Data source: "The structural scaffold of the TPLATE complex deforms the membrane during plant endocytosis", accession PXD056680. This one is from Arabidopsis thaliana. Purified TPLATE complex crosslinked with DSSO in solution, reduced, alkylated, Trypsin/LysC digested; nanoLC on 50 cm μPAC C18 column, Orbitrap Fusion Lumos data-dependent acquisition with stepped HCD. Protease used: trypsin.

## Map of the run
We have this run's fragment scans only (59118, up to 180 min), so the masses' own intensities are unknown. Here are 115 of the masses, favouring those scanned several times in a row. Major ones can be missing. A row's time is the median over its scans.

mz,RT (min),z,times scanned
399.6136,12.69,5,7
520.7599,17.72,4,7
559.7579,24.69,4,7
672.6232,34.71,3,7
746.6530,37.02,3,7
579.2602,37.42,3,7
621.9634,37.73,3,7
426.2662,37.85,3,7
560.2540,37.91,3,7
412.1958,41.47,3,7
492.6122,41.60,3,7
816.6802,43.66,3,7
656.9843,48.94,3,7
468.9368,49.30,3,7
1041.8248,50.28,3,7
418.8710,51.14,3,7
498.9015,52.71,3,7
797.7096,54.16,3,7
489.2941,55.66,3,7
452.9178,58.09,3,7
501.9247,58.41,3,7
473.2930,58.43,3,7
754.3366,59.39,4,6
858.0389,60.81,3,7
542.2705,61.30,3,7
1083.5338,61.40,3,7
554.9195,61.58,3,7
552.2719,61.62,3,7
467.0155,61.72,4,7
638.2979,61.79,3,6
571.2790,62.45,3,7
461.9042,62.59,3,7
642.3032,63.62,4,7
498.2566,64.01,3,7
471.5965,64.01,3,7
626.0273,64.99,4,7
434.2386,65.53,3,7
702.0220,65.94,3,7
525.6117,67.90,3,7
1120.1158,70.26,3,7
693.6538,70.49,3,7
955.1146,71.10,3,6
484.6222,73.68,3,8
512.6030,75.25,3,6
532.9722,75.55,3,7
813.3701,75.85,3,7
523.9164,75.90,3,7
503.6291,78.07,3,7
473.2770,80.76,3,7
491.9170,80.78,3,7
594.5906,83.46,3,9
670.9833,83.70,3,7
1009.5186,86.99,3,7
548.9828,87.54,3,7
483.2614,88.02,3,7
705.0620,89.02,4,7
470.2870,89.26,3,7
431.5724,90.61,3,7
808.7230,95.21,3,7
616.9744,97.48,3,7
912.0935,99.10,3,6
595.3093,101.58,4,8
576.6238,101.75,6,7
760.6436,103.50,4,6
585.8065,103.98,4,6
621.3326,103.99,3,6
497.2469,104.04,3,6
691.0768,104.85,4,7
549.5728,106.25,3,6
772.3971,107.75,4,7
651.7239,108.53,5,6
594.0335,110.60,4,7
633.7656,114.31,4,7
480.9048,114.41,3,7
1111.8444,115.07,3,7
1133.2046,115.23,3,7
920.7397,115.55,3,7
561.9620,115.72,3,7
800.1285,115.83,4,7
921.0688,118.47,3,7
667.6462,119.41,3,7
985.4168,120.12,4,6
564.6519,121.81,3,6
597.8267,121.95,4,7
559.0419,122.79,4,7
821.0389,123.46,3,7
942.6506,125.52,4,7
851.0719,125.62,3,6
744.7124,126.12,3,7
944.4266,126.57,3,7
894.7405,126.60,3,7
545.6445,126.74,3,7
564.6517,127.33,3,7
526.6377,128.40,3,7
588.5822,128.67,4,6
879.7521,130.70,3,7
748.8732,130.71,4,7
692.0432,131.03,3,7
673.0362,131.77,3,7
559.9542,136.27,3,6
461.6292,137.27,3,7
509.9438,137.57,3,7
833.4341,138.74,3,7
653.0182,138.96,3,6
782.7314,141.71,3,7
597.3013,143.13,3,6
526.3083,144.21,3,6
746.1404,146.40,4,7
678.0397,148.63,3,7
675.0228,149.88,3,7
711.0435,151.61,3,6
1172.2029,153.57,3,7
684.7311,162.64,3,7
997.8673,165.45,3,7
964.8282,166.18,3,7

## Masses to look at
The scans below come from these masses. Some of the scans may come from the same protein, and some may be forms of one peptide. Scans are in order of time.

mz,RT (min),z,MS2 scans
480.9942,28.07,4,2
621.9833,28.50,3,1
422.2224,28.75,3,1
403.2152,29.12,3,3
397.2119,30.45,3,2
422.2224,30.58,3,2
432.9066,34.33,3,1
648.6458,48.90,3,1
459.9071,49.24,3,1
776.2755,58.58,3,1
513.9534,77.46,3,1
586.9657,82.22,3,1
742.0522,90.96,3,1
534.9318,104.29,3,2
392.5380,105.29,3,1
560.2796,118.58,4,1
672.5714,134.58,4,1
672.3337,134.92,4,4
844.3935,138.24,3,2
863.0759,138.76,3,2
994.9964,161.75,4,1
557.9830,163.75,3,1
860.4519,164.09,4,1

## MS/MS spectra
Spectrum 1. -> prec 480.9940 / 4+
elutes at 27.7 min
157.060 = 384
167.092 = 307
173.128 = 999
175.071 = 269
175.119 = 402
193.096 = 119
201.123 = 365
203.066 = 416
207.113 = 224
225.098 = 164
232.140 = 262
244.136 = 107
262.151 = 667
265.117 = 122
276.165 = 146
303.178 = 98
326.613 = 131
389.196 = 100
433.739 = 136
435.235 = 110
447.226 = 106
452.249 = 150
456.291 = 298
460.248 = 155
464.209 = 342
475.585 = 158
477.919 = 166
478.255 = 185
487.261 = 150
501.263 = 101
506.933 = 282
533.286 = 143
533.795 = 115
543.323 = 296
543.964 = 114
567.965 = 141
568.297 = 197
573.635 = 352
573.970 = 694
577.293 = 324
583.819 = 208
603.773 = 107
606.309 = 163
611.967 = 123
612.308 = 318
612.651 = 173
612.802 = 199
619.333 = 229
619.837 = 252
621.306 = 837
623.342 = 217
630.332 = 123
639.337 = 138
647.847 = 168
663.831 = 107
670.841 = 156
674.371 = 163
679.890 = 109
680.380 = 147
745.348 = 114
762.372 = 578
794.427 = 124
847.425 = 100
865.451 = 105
Best hit: SDSLSHQTSLAGH(cam)SPLAR
Match probability: 65%
Assigned peaks:
m/z 175.071: a2
m/z 175.119: y1
m/z 203.066: b2
m/z 456.291: y4
m/z 477.919: y13^3
m/z 478.255: y13^3 13C
m/z 506.933: y14^3
m/z 533.286: y10^2
m/z 543.323: y5
m/z 573.635: y16^3
m/z 573.970: y16^3 13C
m/z 583.819: y11^2
m/z 639.337: y12-NH3^2
m/z 647.847: y12^2
m/z 794.427: y7

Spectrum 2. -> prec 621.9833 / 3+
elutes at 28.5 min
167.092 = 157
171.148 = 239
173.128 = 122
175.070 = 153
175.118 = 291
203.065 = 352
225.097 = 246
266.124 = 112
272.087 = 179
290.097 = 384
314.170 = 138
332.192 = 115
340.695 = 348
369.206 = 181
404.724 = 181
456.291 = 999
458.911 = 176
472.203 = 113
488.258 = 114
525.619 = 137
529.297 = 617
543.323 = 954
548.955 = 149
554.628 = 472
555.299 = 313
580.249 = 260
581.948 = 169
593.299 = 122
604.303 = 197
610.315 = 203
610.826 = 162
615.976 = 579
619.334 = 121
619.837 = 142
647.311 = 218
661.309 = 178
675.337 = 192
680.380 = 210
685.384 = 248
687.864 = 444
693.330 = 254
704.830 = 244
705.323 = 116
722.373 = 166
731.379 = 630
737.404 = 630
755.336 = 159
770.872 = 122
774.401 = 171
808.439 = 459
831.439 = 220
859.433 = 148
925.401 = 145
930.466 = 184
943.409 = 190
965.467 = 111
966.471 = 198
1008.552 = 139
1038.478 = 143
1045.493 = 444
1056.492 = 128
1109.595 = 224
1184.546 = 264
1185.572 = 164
Best hit: SDSLSHQTSLAGHSPLAR
Match probability: 99%
Assigned peaks:
m/z 175.070: a2
m/z 175.118: y1
m/z 203.065: b2
m/z 225.097: internal SH
m/z 266.124: internal HQ
m/z 272.087: b3-H2O
m/z 290.097: b3
m/z 340.695: y6^2
m/z 369.206: y7^2
m/z 404.724: y8^2
m/z 456.291: y4
m/z 472.203: b9^2
m/z 525.619: y15^3
m/z 543.323: y5
m/z 554.628: y16^3
m/z 555.299: y11^2
m/z 610.826: y12-NH3^2
m/z 615.976: precursor-H2O^3
m/z 619.334: y12^2
m/z 619.837: y12^2 13C
m/z 661.309: b13^2
m/z 680.380: y6
m/z 687.864: y13^2
m/z 704.830: b14^2
m/z 722.373: y14-H2O^2
m/z 731.379: y14^2
m/z 737.404: y7
m/z 755.336: b7
m/z 808.439: y8
m/z 831.439: y16^2
m/z 925.401: b9-H2O
m/z 943.409: b9
m/z 1008.552: y10
m/z 1038.478: b10-H2O
m/z 1056.492: b10
m/z 1109.595: y11
m/z 1184.546: b12

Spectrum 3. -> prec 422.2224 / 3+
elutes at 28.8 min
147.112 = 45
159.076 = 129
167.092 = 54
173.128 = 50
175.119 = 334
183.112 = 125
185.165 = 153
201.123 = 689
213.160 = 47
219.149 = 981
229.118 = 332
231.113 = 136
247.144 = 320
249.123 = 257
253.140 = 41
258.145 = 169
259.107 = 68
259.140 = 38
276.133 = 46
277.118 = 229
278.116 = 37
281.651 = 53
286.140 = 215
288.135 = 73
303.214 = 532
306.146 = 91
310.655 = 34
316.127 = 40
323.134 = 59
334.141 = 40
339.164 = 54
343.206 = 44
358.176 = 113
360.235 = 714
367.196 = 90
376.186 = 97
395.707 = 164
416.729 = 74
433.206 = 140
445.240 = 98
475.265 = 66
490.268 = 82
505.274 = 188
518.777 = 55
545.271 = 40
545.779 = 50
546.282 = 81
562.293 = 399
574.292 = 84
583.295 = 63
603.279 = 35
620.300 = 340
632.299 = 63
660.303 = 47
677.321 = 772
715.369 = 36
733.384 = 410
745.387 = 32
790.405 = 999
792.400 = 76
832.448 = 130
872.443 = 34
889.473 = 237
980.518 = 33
Best hit: VEFVLDSDK(cam)R
Match probability: 60%
Also possible: VEFVLDSD(cam)KR - 15%
The doubt is over which residue is modified.
Assigned peaks (best match):
m/z 175.119: y1
m/z 185.165: internal VL-CO
m/z 201.123: a2
m/z 213.160: internal VL
m/z 219.149: internal FV-CO
m/z 229.118: b2
m/z 247.144: internal FV
m/z 249.123: internal EF-CO
m/z 259.107: internal EF-H2O
m/z 277.118: internal EF
m/z 281.651: y4^2
m/z 339.164: y5^2
m/z 343.206: y2-NH3
m/z 358.176: b3-H2O
m/z 360.235: y2
m/z 376.186: b3
m/z 395.707: y6^2
m/z 445.240: y7^2
m/z 475.265: y3
m/z 518.777: y8^2
m/z 545.271: y4-NH3
m/z 545.779: b9^2
m/z 562.293: y4
m/z 574.292: y9-H2O^2
m/z 583.295: y9^2
m/z 677.321: y5
m/z 790.405: b7
m/z 872.443: y7-NH3
m/z 889.473: y7

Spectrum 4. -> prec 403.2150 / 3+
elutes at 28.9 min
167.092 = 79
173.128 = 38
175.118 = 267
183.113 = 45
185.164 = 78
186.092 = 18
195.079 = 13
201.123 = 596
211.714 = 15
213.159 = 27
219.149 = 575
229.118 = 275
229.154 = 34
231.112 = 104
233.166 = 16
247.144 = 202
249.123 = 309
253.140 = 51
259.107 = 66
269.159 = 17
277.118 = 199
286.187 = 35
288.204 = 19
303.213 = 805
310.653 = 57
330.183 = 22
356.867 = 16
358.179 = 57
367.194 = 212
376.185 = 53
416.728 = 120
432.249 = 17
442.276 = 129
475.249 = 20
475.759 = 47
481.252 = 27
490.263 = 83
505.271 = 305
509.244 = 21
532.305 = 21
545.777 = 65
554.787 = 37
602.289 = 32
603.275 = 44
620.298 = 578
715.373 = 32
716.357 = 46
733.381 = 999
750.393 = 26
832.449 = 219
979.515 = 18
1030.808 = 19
Best hit: VEFVLDSDKR
Match probability: 99%
Assigned peaks:
m/z 175.118: y1
m/z 185.164: internal VL-CO
m/z 201.123: a2
m/z 213.159: internal VL
m/z 219.149: internal FV-CO
m/z 229.118: b2
m/z 247.144: internal FV
m/z 249.123: internal EF-CO
m/z 253.140: y4^2
m/z 259.107: internal EF-H2O
m/z 277.118: internal EF
m/z 286.187: y2-NH3
m/z 303.213: y2
m/z 310.653: y5^2
m/z 358.179: b3-H2O
m/z 367.194: y6^2
m/z 376.185: b3
m/z 416.728: y7^2
m/z 475.249: b4
m/z 490.263: y8^2
m/z 505.271: y4
m/z 545.777: y9-H2O^2
m/z 554.787: y9^2
m/z 602.289: y5-H2O
m/z 603.275: y5-NH3
m/z 620.298: y5
m/z 715.373: y6-H2O
m/z 716.357: y6-NH3
m/z 733.381: y6
m/z 832.449: y7
m/z 979.515: y8

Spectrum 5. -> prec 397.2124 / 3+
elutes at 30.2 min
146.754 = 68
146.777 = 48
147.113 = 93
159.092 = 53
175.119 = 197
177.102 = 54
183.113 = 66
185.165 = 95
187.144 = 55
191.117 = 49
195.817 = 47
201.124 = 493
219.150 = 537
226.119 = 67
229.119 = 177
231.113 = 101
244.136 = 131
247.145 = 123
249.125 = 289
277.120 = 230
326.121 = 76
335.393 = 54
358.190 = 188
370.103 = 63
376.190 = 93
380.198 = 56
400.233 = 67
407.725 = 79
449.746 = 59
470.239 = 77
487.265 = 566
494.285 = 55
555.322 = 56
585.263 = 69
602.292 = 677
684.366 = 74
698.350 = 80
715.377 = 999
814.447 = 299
Against scan 4, the neutral mass is about 18.01 Da lighter. Recurring here: that scan's b2, b3 and y1. Shifted by that mass, divided by the ion's charge: that scan's y4 to 487.265, y4^2 to 244.136, y5 to 602.292, y6 to 715.377, y6^2 to 358.190.
Best hit: VEFVLDSD(-h2o)KR
Match probability: 80%
Also possible: VEFVLDS(-h2o)DKR - 5%
The doubt is over which residue is modified.
Assigned peaks (best match):
m/z 175.119: y1
m/z 201.124: a2
m/z 219.150: internal FV-CO
m/z 226.119: internal D(-h2o)K
m/z 229.119: b2
m/z 244.136: y4^2
m/z 247.145: internal FV
m/z 249.125: internal EF-CO
m/z 277.120: internal EF
m/z 358.190: y6^2
m/z 376.190: b3
m/z 400.233: y3
m/z 407.725: y7^2
m/z 470.239: y4-NH3
m/z 487.265: y4
m/z 585.263: y5-NH3
m/z 602.292: y5
m/z 698.350: y6-NH3
m/z 715.377: y6
m/z 814.447: y7

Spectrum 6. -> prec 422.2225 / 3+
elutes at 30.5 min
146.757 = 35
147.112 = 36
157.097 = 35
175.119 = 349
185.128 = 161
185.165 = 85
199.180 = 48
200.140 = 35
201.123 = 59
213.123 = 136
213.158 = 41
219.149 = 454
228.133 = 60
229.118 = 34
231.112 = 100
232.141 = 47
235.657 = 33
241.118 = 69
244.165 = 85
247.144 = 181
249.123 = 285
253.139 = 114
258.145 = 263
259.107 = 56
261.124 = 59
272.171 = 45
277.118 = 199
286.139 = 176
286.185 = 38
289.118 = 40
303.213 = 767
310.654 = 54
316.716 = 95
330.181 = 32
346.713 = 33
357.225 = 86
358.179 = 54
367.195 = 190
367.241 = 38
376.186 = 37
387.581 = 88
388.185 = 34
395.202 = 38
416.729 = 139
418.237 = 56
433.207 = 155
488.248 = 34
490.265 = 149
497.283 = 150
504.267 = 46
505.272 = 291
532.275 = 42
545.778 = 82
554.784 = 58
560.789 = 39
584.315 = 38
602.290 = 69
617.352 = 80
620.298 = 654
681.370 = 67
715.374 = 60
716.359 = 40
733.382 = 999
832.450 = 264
Relative to scan 4, the neutral mass is about 57.02 Da heavier. Recurring here: that scan's y5, y5^2, y6, y6^2, y7, y7^2, y8^2 and y9^2. Moved by the same mass: scan 4's b2 to 286.139, b3 to 433.207, b4 to 532.275.
Best hit: (cam)-VEFVLDSDKR
Match probability: 85%
Assigned peaks:
m/z 157.097: b1
m/z 175.119: y1
m/z 185.165: internal VL-CO
m/z 201.123: internal LD-CO
m/z 213.158: internal VL
m/z 219.149: internal FV-CO
m/z 229.118: internal LD
m/z 247.144: internal FV
m/z 249.123: internal EF-CO
m/z 253.139: y4^2
m/z 258.145: a2
m/z 259.107: internal EF-H2O
m/z 277.118: internal EF
m/z 286.139: b2
m/z 286.185: y2-NH3
m/z 303.213: y2
m/z 310.654: y5^2
m/z 367.195: y6^2
m/z 376.186: internal EFV
m/z 416.729: y7^2
m/z 418.237: y3
m/z 433.207: b3
m/z 488.248: y4-NH3
m/z 490.265: y8^2
m/z 505.272: y4
m/z 532.275: b4
m/z 545.778: b9^2
m/z 554.784: y9^2
m/z 602.290: y5-H2O
m/z 620.298: y5
m/z 715.374: y6-H2O
m/z 716.359: y6-NH3
m/z 733.382: y6
m/z 832.450: y7

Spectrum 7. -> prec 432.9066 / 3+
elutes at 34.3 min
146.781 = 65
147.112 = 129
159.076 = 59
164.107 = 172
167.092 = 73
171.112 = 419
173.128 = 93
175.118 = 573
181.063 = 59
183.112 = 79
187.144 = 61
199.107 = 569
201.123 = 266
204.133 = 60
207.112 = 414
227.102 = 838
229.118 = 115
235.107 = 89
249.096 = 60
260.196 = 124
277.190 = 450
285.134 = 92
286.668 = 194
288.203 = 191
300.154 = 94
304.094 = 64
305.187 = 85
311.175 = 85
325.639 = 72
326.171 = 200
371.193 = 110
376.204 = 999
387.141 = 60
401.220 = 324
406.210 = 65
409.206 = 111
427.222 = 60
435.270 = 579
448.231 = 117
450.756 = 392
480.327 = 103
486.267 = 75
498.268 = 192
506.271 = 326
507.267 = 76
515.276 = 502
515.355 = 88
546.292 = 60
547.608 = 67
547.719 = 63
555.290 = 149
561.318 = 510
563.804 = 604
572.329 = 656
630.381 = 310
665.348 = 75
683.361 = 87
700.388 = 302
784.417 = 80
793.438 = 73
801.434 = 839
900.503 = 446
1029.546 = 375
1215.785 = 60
Best hit: VAPEVTQHFIR
Match probability: 99%
Assigned peaks:
m/z 171.112: b2
m/z 173.128: internal VT-CO
m/z 175.118: y1
m/z 183.112: internal VT-H2O
m/z 199.107: internal PE-CO
m/z 201.123: internal VT
m/z 227.102: internal PE
m/z 229.118: internal EV
m/z 285.134: internal HF
m/z 286.668: y4^2
m/z 288.203: y2
m/z 326.171: internal PEV
m/z 376.204: y9^3
m/z 401.220: y6^2
m/z 435.270: y3
m/z 450.756: y7^2
m/z 506.271: y8-H2O^2
m/z 515.276: y8^2
m/z 555.290: y9-NH3^2
m/z 563.804: y9^2
m/z 572.329: y4
m/z 683.361: y5-NH3
m/z 700.388: y5
m/z 801.434: y6
m/z 900.503: y7
m/z 1029.546: y8

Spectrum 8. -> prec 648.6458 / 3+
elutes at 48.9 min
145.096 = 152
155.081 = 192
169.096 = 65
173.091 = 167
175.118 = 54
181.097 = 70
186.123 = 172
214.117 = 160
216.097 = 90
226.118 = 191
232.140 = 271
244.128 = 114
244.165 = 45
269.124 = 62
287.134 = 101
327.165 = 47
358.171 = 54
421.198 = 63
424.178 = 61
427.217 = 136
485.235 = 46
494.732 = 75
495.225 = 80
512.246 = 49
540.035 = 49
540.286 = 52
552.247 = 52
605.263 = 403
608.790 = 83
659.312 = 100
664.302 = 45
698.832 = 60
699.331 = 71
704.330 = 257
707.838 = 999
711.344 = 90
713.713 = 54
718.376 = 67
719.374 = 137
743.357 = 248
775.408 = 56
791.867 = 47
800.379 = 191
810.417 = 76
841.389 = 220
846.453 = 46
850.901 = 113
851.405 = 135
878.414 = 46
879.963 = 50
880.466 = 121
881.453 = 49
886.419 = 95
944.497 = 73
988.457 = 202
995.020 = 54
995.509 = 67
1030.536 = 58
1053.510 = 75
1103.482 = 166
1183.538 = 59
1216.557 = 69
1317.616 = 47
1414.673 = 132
Best hit: ATATNAPTLDFHVGSNDGR
Match probability: 99%
Assigned peaks:
m/z 145.096: a2
m/z 155.081: b2-H2O
m/z 169.096: internal AP
m/z 173.091: b2
m/z 175.118: y1
m/z 216.097: internal TN
m/z 226.118: b3-H2O
m/z 232.140: y2
m/z 244.128: b3
m/z 269.124: internal ATN-H2O
m/z 287.134: internal ATN
m/z 327.165: b4-H2O
m/z 358.171: internal ATNA
m/z 421.198: y8^2
m/z 427.217: internal PTLD
m/z 494.732: y9^2
m/z 512.246: b6-H2O
m/z 552.247: y10^2
m/z 605.263: y6
m/z 608.790: y11^2
m/z 659.312: y12^2
m/z 698.832: y13-H2O^2
m/z 699.331: y13-NH3^2
m/z 704.330: y7
m/z 707.838: y13^2
m/z 711.344: internal PTLDFH
m/z 743.357: y14^2
m/z 791.867: y15-NH3^2
m/z 800.379: y15^2
m/z 841.389: y8
m/z 850.901: y16^2
m/z 851.405: y16^2 13C
m/z 886.419: y17^2
m/z 988.457: y9
m/z 1103.482: y10
m/z 1216.557: y11
m/z 1317.616: y12
m/z 1414.673: y13

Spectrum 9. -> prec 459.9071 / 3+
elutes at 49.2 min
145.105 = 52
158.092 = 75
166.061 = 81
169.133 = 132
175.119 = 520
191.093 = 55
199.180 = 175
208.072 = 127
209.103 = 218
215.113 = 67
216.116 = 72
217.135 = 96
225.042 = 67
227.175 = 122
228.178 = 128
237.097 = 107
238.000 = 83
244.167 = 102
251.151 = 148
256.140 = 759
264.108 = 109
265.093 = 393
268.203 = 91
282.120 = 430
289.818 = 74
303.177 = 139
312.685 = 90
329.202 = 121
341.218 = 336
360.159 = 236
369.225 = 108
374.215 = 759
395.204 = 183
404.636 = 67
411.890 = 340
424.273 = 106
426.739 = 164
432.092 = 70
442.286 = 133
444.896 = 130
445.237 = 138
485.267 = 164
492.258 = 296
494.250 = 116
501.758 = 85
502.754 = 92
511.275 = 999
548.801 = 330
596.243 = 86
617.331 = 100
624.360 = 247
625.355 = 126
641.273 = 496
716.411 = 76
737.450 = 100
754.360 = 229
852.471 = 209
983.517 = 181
Best hit: (cam)-SHLMDLLHAQR
Match probability: 75%
Also possible: SH(cam)LMDLLHAQR - 10%
The doubt is over which residue is modified.
Assigned peaks (best match):
m/z 158.092: y1-NH3
m/z 175.119: y1
m/z 199.180: internal LL-CO
m/z 209.103: internal HA
m/z 227.175: internal LL
m/z 251.151: internal HL
m/z 256.140: y4^2
m/z 264.108: b2-H2O
m/z 282.120: b2
m/z 303.177: y2
m/z 312.685: y5^2
m/z 360.159: internal LMD
m/z 369.225: y6^2
m/z 374.215: y3
m/z 395.204: b3
m/z 411.890: y10^3
m/z 426.739: y7^2
m/z 492.258: y8^2
m/z 494.250: y4-NH3
m/z 502.754: b8^2
m/z 511.275: y4
m/z 548.801: y9^2
m/z 617.331: y10^2
m/z 624.360: y5
m/z 641.273: b5
m/z 737.450: y6
m/z 754.360: b6
m/z 852.471: y7
m/z 983.517: y8

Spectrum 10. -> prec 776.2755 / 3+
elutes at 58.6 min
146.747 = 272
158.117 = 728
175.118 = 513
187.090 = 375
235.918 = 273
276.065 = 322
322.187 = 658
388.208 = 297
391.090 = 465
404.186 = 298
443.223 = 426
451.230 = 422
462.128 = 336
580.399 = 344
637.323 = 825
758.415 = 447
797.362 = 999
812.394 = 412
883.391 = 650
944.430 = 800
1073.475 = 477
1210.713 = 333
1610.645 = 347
Best hit: DC(cam)DAC(cam)DGDGQC(cam)EFC(cam)SVEFR
Match probability: 99%
Assigned peaks:
m/z 175.118: y1
m/z 276.065: b2
m/z 322.187: y2
m/z 391.090: b3
m/z 451.230: y3
m/z 462.128: b4
m/z 637.323: y5
m/z 797.362: y6
m/z 944.430: y7
m/z 1073.475: y8

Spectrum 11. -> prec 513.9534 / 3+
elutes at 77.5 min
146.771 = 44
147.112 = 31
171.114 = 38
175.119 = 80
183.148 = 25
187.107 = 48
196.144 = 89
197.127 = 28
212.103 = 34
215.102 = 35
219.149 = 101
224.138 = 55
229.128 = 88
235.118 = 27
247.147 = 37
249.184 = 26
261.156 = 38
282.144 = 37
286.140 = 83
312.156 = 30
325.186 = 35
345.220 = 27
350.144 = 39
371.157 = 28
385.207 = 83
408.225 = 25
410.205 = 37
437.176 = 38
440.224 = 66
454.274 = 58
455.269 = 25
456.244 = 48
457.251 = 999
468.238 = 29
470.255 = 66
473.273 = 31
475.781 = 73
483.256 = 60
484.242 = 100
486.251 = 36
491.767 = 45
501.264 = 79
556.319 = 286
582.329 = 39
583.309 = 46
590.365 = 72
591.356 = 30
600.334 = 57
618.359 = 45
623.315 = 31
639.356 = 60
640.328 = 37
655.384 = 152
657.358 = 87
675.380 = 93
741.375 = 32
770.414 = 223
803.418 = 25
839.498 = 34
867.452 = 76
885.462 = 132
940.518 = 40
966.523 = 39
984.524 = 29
Best hit: QTTGIVGLDVVPNAR
Match probability: 99%
Assigned peaks:
m/z 171.114: internal GI
m/z 175.119: y1
m/z 187.107: internal DV-CO
m/z 197.127: internal VP
m/z 212.103: b2-H2O
m/z 215.102: internal DV
m/z 229.128: y4^2
m/z 286.140: internal GLD
m/z 371.157: b4-NH3
m/z 385.207: internal VGLD
m/z 440.224: y4-NH3
m/z 457.251: y4
m/z 473.273: a5
m/z 483.256: b5-H2O
m/z 484.242: b5-NH3
m/z 501.264: b5
m/z 556.319: y5
m/z 582.329: b6-H2O
m/z 583.309: b6-NH3
m/z 600.334: b6
m/z 640.328: b7-NH3
m/z 655.384: y6
m/z 657.358: b7
m/z 770.414: y7
m/z 867.452: b9-H2O
m/z 885.462: b9
m/z 940.518: y9
m/z 966.523: b10-H2O
m/z 984.524: b10

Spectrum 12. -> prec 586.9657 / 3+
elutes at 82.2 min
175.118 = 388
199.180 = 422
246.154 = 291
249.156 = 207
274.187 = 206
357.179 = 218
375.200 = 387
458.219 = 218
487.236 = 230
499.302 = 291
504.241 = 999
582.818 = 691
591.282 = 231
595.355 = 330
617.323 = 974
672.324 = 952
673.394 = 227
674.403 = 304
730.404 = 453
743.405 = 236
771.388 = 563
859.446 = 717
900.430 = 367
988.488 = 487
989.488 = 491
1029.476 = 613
Best hit: RLGC(cam)GQVEELIEEAR
Match probability: 99%
Assigned peaks:
m/z 175.118: y1
m/z 246.154: y2
m/z 375.200: y3
m/z 487.236: b4
m/z 504.241: y4
m/z 617.323: y5
m/z 672.324: b6
m/z 730.404: y6
m/z 771.388: b7
m/z 859.446: y7
m/z 900.430: b8
m/z 988.488: y8
m/z 989.488: y8 13C
m/z 1029.476: b9

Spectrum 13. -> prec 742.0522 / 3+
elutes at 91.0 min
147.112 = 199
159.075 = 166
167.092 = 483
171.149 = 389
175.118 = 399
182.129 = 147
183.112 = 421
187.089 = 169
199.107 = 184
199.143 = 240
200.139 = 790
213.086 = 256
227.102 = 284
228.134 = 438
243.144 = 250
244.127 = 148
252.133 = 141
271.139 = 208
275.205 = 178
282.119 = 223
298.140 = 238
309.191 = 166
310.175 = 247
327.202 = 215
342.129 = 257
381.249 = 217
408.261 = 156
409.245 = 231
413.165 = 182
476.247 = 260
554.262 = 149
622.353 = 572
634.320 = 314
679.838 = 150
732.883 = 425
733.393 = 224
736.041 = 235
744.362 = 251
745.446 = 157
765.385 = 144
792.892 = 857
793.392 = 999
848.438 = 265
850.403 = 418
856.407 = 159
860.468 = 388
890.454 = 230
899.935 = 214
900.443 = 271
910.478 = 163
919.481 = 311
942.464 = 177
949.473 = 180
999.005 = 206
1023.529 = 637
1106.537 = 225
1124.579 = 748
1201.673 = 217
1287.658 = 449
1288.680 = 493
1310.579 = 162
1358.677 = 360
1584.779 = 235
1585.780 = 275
Best hit: QVVVVDPEAYTYDEEVIKK
Match probability: 99%
Assigned peaks:
m/z 147.112: y1
m/z 171.149: internal VV-CO
m/z 199.107: internal PE-CO
m/z 199.143: internal VV
m/z 200.139: a2
m/z 213.086: internal DP
m/z 227.102: internal PE
m/z 228.134: b2
m/z 275.205: y2
m/z 298.140: internal PEA
m/z 309.191: b3-H2O
m/z 310.175: b3-NH3
m/z 327.202: b3
m/z 342.129: internal DPE
m/z 408.261: b4-H2O
m/z 409.245: b4-NH3
m/z 413.165: internal DPEA
m/z 622.353: b6-H2O
m/z 679.838: y11^2
m/z 736.041: precursor-H2O^3
m/z 744.362: y12^2
m/z 745.446: y6
m/z 792.892: y13^2
m/z 793.392: y13^2 13C
m/z 848.438: b8-H2O
m/z 850.403: y14^2
m/z 860.468: y7
m/z 899.935: y15^2
m/z 900.443: y15^2 13C
m/z 919.481: b9-H2O
m/z 949.473: y16^2
m/z 999.005: y17^2
m/z 1023.529: y8
m/z 1124.579: y9
m/z 1287.658: y10
m/z 1358.677: y11
m/z 1584.779: y13
m/z 1585.780: y13 13C

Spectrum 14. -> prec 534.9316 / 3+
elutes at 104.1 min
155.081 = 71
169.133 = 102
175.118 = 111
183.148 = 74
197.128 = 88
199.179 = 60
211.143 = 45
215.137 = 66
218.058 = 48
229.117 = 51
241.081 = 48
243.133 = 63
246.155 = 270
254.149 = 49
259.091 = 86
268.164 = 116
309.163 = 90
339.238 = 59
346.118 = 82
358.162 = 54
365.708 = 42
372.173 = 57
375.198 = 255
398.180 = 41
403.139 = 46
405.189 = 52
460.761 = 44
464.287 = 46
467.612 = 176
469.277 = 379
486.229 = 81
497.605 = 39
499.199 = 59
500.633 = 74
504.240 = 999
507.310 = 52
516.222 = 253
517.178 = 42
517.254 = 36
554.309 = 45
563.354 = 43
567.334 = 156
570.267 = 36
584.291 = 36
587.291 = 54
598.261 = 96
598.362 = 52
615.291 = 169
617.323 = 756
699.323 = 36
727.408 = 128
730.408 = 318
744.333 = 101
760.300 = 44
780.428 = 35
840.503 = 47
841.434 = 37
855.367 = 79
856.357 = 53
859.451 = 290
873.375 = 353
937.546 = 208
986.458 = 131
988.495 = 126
Relative to scan 12, this peptide measures about 156.10 Da lighter. Shared peaks include scan 12's y1, y2, y3, y4, y5, y6, y7 and y8. Shifted by that mass: that scan's b6 to 516.222 (b5 here), b7 to 615.291 (b6 here), b8 to 744.333 (b7 here), b9 to 873.375 (b8 here).
Best hit: LGC(cam)GQVEELIEEAR
Match probability: 99%
Assigned peaks:
m/z 175.118: y1
m/z 215.137: internal EL-CO
m/z 218.058: internal GC(cam)
m/z 229.117: internal VE
m/z 241.081: internal EE-H2O
m/z 243.133: internal EL
m/z 246.155: y2
m/z 259.091: internal EE
m/z 309.163: y5^2
m/z 346.118: internal C(cam)GQ
m/z 358.162: internal VEE
m/z 365.708: y6^2
m/z 372.173: internal EEL
m/z 375.198: y3
m/z 403.139: internal GC(cam)GQ
m/z 486.229: y4-H2O
m/z 499.199: b5-NH3
m/z 504.240: y4
m/z 516.222: b5
m/z 598.261: b6-NH3
m/z 615.291: b6
m/z 617.323: y5
m/z 730.408: y6
m/z 744.333: b7
m/z 841.434: y7-H2O
m/z 855.367: b8-H2O
m/z 856.357: b8-NH3
m/z 859.451: y7
m/z 873.375: b8
m/z 986.458: b9
m/z 988.495: y8

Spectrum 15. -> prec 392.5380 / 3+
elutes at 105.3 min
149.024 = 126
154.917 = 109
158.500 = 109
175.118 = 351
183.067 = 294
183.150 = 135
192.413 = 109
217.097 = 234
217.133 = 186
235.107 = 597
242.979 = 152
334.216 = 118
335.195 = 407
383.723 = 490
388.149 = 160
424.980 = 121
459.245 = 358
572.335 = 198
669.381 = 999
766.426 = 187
Best hit: FDFPPIFHR
Match probability: 99%
Assigned peaks:
m/z 175.118: y1
m/z 235.107: a2
m/z 335.195: y5^2
m/z 383.723: y6^2
m/z 459.245: y3
m/z 572.335: y4
m/z 669.381: y5
m/z 766.426: y6

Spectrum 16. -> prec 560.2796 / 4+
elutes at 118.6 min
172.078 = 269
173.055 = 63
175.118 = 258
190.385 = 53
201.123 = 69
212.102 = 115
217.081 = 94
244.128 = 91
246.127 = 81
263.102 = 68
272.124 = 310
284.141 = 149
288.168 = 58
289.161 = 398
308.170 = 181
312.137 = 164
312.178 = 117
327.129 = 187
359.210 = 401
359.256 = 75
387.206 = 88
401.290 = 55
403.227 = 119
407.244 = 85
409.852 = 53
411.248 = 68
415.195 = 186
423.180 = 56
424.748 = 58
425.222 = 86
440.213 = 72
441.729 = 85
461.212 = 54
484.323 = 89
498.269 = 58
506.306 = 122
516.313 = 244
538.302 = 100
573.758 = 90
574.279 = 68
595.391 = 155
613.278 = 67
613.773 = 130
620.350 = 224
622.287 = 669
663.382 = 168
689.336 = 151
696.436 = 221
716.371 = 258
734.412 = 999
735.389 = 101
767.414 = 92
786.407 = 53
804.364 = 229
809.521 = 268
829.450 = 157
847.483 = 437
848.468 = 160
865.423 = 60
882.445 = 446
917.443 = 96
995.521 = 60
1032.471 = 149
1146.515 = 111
Best hit: VAHVVNFDLPNDIDDYVHR
Match probability: 99%
Assigned peaks:
m/z 175.118: y1
m/z 308.170: b3
m/z 312.178: y2
m/z 327.129: internal PND
m/z 407.244: b4
m/z 411.248: y3
m/z 415.195: y10^3
m/z 440.213: internal DLPN
m/z 441.729: b8^2
m/z 498.269: b9^2
m/z 506.306: b5
m/z 573.758: y9^2
m/z 613.278: y10-H2O^2
m/z 613.773: y10-NH3^2
m/z 620.350: b6
m/z 622.287: y10^2
m/z 689.336: y5
m/z 767.414: b7
m/z 804.364: y6
m/z 865.423: b8-NH3
m/z 882.445: b8
m/z 917.443: y7
m/z 995.521: b9
m/z 1032.471: y8
m/z 1146.515: y9

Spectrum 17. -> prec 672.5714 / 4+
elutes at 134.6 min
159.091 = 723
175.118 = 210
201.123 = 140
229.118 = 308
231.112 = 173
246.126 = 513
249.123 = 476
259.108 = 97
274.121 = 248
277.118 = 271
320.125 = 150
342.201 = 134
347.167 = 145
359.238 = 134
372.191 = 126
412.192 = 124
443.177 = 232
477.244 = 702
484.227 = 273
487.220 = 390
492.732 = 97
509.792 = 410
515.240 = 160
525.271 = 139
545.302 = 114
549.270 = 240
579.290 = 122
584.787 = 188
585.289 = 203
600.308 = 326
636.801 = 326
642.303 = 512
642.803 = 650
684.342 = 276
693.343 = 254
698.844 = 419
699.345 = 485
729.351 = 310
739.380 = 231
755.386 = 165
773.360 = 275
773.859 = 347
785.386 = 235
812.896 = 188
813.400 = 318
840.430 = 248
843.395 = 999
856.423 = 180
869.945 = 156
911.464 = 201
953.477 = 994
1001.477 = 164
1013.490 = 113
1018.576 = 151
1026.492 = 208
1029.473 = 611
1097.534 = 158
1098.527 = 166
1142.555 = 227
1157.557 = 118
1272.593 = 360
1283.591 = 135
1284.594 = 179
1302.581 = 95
Best hit: RGADSLENWLC(cam)IN(deam)GFPATSIHGDR
Match probability: 99%
Assigned peaks:
m/z 159.091: immonium W
m/z 175.118: y1
m/z 201.123: internal SL
m/z 229.118: internal IN(deam)
m/z 246.126: internal LC(cam)-CO
m/z 274.121: internal LC(cam)
m/z 320.125: internal N(deam)GF
m/z 347.167: y3
m/z 477.244: y9^2
m/z 484.227: y4
m/z 487.220: b5
m/z 515.240: b9^2
m/z 579.290: y11^2
m/z 600.308: b6
m/z 636.801: y12^2
m/z 684.342: y6
m/z 693.343: y13^2
m/z 729.351: b7
m/z 773.360: y14^2
m/z 773.859: y14^2 13C
m/z 785.386: y7
m/z 843.395: b8
m/z 856.423: y8
m/z 953.477: y9
m/z 1001.477: a9
m/z 1029.473: b9
m/z 1142.555: b10
m/z 1157.557: y11
m/z 1272.593: y12
m/z 1302.581: b11

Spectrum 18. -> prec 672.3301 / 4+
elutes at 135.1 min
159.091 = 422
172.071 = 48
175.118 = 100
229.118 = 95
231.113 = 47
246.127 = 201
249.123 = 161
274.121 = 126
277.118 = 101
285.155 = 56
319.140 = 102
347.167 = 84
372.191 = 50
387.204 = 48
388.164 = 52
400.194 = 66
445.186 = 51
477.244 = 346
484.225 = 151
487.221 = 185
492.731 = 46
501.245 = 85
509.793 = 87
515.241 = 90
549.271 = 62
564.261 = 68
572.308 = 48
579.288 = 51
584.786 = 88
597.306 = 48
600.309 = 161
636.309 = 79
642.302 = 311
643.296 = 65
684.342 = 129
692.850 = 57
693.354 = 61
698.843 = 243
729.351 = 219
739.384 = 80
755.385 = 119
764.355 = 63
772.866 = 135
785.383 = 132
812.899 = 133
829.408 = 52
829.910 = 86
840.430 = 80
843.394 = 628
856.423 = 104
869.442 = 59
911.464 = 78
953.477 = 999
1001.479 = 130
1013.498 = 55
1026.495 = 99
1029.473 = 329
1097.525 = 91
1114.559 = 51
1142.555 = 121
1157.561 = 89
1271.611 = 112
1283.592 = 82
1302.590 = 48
Against scan 17, the neutral mass is about 0.97 Da lighter. Shared peaks include scan 17's y4, y6, y7, y8, y9, y9^2, y11 and y11^2. Shifted by that mass, divided by the ion's charge: that scan's y12 to 1271.611, y12^2 to 636.309, y13^2 to 692.850, y14^2 to 772.866.
Best hit: RGADSLENWLC(cam)INGFPATSIHGDR
Match probability: 90%
Assigned peaks:
m/z 159.091: immonium W
m/z 172.071: internal NG
m/z 175.118: y1
m/z 246.127: internal LC(cam)-CO
m/z 274.121: internal LC(cam)
m/z 285.155: internal ING
m/z 319.140: internal NGF
m/z 347.167: y3
m/z 387.204: internal LC(cam)I
m/z 388.164: internal C(cam)IN
m/z 400.194: b4
m/z 445.186: internal C(cam)ING
m/z 477.244: y9^2
m/z 484.225: y4
m/z 487.221: b5
m/z 501.245: internal LC(cam)IN
m/z 515.241: b9^2
m/z 579.288: y11^2
m/z 597.306: y5
m/z 600.309: b6
m/z 636.309: y12^2
m/z 684.342: y6
m/z 692.850: y13^2
m/z 693.354: y13^2 13C
m/z 729.351: b7
m/z 764.355: y14-NH3^2
m/z 772.866: y14^2
m/z 785.383: y7
m/z 829.408: y15^2
m/z 829.910: y15^2 13C
m/z 843.394: b8
m/z 856.423: y8
m/z 953.477: y9
m/z 1001.479: a9
m/z 1029.473: b9
m/z 1114.559: a10
m/z 1142.555: b10
m/z 1157.561: y11
m/z 1271.611: y12
m/z 1302.590: b11
Looks chimeric with: EFLDLIDAADATGHADIAR [z=3] - b2 277.118, y7 739.384, y8 840.430, y9 911.464, y10 1026.495, y11 1097.525, y13 1283.592

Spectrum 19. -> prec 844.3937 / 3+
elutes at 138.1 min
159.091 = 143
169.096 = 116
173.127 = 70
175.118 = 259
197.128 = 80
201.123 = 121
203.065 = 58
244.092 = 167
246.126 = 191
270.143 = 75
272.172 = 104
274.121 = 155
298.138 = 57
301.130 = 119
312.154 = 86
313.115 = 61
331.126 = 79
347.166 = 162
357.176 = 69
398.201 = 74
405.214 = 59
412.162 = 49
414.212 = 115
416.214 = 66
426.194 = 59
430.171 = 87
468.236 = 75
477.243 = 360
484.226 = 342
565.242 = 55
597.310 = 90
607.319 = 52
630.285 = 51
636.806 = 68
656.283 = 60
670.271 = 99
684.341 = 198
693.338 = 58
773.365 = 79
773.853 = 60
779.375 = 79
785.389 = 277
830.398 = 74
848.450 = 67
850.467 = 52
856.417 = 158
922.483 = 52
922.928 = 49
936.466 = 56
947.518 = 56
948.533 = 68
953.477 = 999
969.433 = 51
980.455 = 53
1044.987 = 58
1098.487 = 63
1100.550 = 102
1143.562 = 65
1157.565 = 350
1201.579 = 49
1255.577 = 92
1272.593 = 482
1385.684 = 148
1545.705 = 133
Against scan 17, this peptide measures about 156.10 Da lighter. Shared peaks include that scan's y8, y9, y9^2, y11, y12, y12^2, y13^2 and y14^2. Moved by the same mass: that scan's b5 to 331.126 (b4 here).
Best hit: GADSLENWLC(cam)IN(deam)GFPATSIHGDR
Match probability: 99%
Assigned peaks:
m/z 159.091: immonium W
m/z 169.096: internal PA
m/z 173.127: internal SL-CO
m/z 175.118: y1
m/z 201.123: internal SL
m/z 203.065: internal DS
m/z 244.092: b3
m/z 246.126: internal LC(cam)-CO
m/z 270.143: internal PAT
m/z 274.121: internal LC(cam)
m/z 301.130: internal NW
m/z 313.115: b4-H2O
m/z 331.126: b4
m/z 347.166: y3
m/z 357.176: internal LEN
m/z 412.162: internal ENW-H2O
m/z 414.212: internal NWL
m/z 426.194: b5-H2O
m/z 430.171: internal ENW
m/z 468.236: y9-H2O^2
m/z 477.243: y9^2
m/z 484.226: y4
m/z 597.310: y5
m/z 607.319: internal PATSIH
m/z 636.806: y12^2
m/z 670.271: b7-NH3
m/z 684.341: y6
m/z 693.338: y13^2
m/z 773.365: y14^2
m/z 785.389: y7
m/z 856.417: y8
m/z 922.928: y16^2
m/z 936.466: y9-NH3
m/z 953.477: y9
m/z 969.433: b9-NH3
m/z 1100.550: y10
m/z 1157.565: y11
m/z 1255.577: y12-NH3
m/z 1272.593: y12
m/z 1385.684: y13
m/z 1545.705: y14

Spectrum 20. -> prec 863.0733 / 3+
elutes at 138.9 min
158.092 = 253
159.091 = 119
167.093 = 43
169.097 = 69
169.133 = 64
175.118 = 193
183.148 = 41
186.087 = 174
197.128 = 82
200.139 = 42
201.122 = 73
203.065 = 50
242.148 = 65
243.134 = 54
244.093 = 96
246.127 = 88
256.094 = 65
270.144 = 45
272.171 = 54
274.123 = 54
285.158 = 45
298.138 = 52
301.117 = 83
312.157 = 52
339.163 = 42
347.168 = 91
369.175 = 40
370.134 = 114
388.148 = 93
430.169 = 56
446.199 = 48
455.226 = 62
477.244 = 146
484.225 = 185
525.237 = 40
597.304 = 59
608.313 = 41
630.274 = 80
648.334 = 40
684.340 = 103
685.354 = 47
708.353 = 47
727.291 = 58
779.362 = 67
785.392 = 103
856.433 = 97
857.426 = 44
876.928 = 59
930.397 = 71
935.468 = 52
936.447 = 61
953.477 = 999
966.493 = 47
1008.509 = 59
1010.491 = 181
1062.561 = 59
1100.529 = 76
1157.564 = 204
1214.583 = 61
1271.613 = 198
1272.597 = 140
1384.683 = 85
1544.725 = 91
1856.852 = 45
Compared with scan 19, the neutral mass is about 56.04 Da heavier. Recurring here: scan 19's y5, y6, y7, y8, y9, y9^2, y10 and y11.
Best hit: (cam)-GADSLENWLC(cam)INGFPATSIHGDR
Match probability: 75%
Assigned peaks:
m/z 158.092: a2
m/z 159.091: immonium W
m/z 169.097: internal PA
m/z 175.118: y1
m/z 186.087: b2
m/z 201.122: internal SL
m/z 203.065: internal DS
m/z 243.134: internal LE
m/z 244.093: internal EN
m/z 246.127: internal LC(cam)-CO
m/z 270.144: internal PAT
m/z 274.123: internal LC(cam)
m/z 285.158: internal ING
m/z 301.117: b3
m/z 347.168: y3
m/z 370.134: b4-H2O
m/z 388.148: b4
m/z 430.169: internal ENW
m/z 477.244: y9^2
m/z 484.225: y4
m/z 597.304: y5
m/z 630.274: b6
m/z 684.340: y6
m/z 727.291: b7-NH3
m/z 785.392: y7
m/z 856.433: y8
m/z 930.397: b8
m/z 935.468: y9-H2O
m/z 936.447: y9-NH3
m/z 953.477: y9
m/z 1100.529: y10
m/z 1157.564: y11
m/z 1271.613: y12
m/z 1384.683: y13
m/z 1544.725: y14

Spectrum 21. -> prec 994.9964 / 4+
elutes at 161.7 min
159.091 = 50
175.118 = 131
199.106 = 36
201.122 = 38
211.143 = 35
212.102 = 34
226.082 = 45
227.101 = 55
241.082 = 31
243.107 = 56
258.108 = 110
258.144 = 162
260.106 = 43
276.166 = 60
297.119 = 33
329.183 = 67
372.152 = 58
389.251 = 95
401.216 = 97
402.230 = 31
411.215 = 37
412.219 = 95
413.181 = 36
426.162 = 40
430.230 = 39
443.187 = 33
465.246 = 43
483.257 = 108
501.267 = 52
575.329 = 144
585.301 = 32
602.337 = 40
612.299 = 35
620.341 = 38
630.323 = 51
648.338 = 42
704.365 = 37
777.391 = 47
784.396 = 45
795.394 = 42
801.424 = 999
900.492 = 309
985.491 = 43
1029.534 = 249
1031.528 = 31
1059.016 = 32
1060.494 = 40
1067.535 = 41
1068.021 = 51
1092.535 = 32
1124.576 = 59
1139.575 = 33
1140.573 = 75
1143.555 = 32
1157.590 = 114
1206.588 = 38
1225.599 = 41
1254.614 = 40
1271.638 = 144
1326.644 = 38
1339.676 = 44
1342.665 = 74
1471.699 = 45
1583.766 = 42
Best hit: SGLATAFFNDGNTSLARPLAELMQEANQEVPEWLTR
Match probability: 99%
Assigned peaks:
m/z 159.091: immonium W
m/z 175.118: y1
m/z 199.106: internal PE-CO
m/z 201.122: internal SL
m/z 211.143: internal PL
m/z 227.101: internal PE
m/z 243.107: internal NQ
m/z 258.108: internal QE
m/z 258.144: b3
m/z 260.106: internal MQ
m/z 276.166: y2
m/z 329.183: b4
m/z 372.152: internal NQE
m/z 389.251: y3
m/z 401.216: y6^2
m/z 412.219: b5-H2O
m/z 413.181: internal PEW
m/z 430.230: b5
m/z 443.187: internal QEAN
m/z 483.257: b6-H2O
m/z 501.267: b6
m/z 575.329: y4
m/z 620.341: a7
m/z 630.323: b7-H2O
m/z 648.338: b7
m/z 704.365: y5
m/z 777.391: b8-H2O
m/z 784.396: y6-NH3
m/z 795.394: b8
m/z 801.424: y6
m/z 900.492: y7
m/z 1029.534: y8
m/z 1059.016: b21-NH3^2
m/z 1067.535: b21^2
m/z 1139.575: y9-H2O
m/z 1140.573: y9-NH3
m/z 1157.590: y9
m/z 1254.614: y10-NH3
m/z 1271.638: y10
m/z 1342.665: y11
m/z 1471.699: y12

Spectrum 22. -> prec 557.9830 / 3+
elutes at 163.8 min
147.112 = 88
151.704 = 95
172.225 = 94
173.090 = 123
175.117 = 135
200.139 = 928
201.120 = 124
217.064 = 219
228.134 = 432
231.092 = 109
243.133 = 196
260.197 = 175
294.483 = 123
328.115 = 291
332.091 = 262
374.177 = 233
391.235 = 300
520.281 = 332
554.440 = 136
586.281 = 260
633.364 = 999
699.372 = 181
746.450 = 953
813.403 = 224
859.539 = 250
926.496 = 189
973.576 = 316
Best hit: NIAETGLNLLLEMLK
Match probability: 99%
Assigned peaks:
m/z 147.112: y1
m/z 200.139: a2
m/z 228.134: b2
m/z 243.133: internal LE
m/z 260.197: y2
m/z 374.177: internal LEM
m/z 391.235: y3
m/z 520.281: y4
m/z 586.281: b6
m/z 633.364: y5
m/z 699.372: b7
m/z 746.450: y6
m/z 813.403: b8
m/z 859.539: y7
m/z 926.496: b9
m/z 973.576: y8

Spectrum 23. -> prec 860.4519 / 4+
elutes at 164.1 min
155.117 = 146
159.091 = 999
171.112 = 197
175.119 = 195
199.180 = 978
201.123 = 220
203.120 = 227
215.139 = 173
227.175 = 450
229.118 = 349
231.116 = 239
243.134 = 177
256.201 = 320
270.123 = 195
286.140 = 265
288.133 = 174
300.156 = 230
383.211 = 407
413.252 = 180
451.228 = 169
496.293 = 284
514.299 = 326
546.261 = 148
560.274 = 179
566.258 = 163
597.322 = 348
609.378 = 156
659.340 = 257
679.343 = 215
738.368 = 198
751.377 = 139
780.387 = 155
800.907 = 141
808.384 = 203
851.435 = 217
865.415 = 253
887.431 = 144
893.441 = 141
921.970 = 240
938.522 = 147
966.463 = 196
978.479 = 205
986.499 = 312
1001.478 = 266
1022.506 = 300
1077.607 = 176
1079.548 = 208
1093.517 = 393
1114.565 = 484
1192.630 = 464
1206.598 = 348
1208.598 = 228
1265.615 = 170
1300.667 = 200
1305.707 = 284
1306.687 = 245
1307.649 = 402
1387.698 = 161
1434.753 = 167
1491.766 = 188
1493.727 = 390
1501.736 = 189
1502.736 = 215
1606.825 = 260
Best hit: VMISEVPTVAIDLVEIEVNSSVLNDEFIAHR
Match probability: 99%
Assigned peaks:
m/z 175.119: y1
m/z 203.120: a2
m/z 231.116: b2
m/z 300.156: internal AID
m/z 383.211: y3
m/z 496.293: y4
m/z 560.274: b5
m/z 597.322: internal PTVAID
m/z 659.340: b6
m/z 751.377: y13^2
m/z 800.907: y14^2
m/z 887.431: y7
m/z 921.970: y16^2
m/z 986.499: y17^2
m/z 1001.478: y8
m/z 1114.565: y9
m/z 1300.667: y11
m/z 1387.698: y12
m/z 1501.736: y13
m/z 1502.736: y13 13C

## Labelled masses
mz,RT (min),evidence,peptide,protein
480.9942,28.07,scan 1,SDSLSHQTSLAGH(cam)SPLAR (uncertain),"Serine/arginine repetitive matrix protein (A0A178VYY7), if the peptide is right"
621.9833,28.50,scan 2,SDSLSHQTSLAGHSPLAR,Serine/arginine repetitive matrix protein (A0A178VYY7)
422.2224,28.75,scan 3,VEFVLDSDK(cam)R (uncertain),"RH37, if the peptide is right"
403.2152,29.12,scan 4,VEFVLDSDKR,RH37
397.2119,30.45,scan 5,VEFVLDSD(-h2o)KR (site uncertain),RH37
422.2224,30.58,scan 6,(cam)-VEFVLDSDKR,RH37
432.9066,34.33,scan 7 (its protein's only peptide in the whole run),VAPEVTQHFIR,PSD (rests on one peptide)
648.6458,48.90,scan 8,ATATNAPTLDFHVGSNDGR,Serine/arginine repetitive matrix protein (A0A178VYY7)
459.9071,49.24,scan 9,(cam)-SHLMDLLHAQR (site uncertain),RH37 (or a close relative)
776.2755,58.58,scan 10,DC(cam)DAC(cam)DGDGQC(cam)EFC(cam)SVEFR,NRPB3
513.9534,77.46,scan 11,QTTGIVGLDVVPNAR,At5g52840
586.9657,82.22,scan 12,RLGC(cam)GQVEELIEEAR,At5g52840
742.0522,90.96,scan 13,QVVVVDPEAYTYDEEVIKK,NRPB3 (or a close relative)
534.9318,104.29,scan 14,LGC(cam)GQVEELIEEAR,At5g52840
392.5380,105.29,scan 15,FDFPPIFHR,PTAC10
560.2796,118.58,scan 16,VAHVVNFDLPNDIDDYVHR,RH37 (or a close relative)
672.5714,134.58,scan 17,RGADSLENWLC(cam)IN(deam)GFPATSIHGDR,RH37
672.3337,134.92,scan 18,RGADSLENWLC(cam)INGFPATSIHGDR,RH37
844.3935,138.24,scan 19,GADSLENWLC(cam)IN(deam)GFPATSIHGDR,RH37
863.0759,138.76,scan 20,(cam)-GADSLENWLC(cam)INGFPATSIHGDR (uncertain),"RH37, if the peptide is right"
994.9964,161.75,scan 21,SGLATAFFNDGNTSLARPLAELMQEANQEVPEWLTR,RH37
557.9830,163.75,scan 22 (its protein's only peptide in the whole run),NIAETGLNLLLEMLK,XPO1 (or a close relative) (rests on one peptide)
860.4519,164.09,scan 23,VMISEVPTVAIDLVEIEVNSSVLNDEFIAHR,NRPB3

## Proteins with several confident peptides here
- Scans 2 and 8: 2 peptides of Serine/arginine repetitive matrix protein (AXX17_At2g14750, A0A178VYY7). These scans cover residues 329-346 and 651-669 of its 1211 residues. Scan 1 may belong here too.
- Scans 4, 5, 6, 9, 16, 17, 18, 19 and 21: 6 peptides of DEAD-box ATP-dependent RNA helicase 37 (RH37, Q84W89). These scans cover residues 390-410, 429-452, 487-505 and 515-550 of its 633 residues. 2 of the peptides could also come from a close relative. Scans 3 and 20 may belong here too.
- Scans 10, 13 and 23: 3 peptides of DNA-directed RNA polymerases II, IV and V subunit 3 (NRPB3, Q39211). These scans cover residues 40-70, 89-107 and 229-247 of its 319 residues. 1 of the peptides could also come from a close relative.
- Scans 11, 12 and 14: 3 peptides of Probable NADH dehydrogenase [ubiquinone] 1 alpha subcomplex subunit 5, mitochondrial (At5g52840, Q9FLX7). These scans cover residues 16-30 and 80-94 of its 169 residues.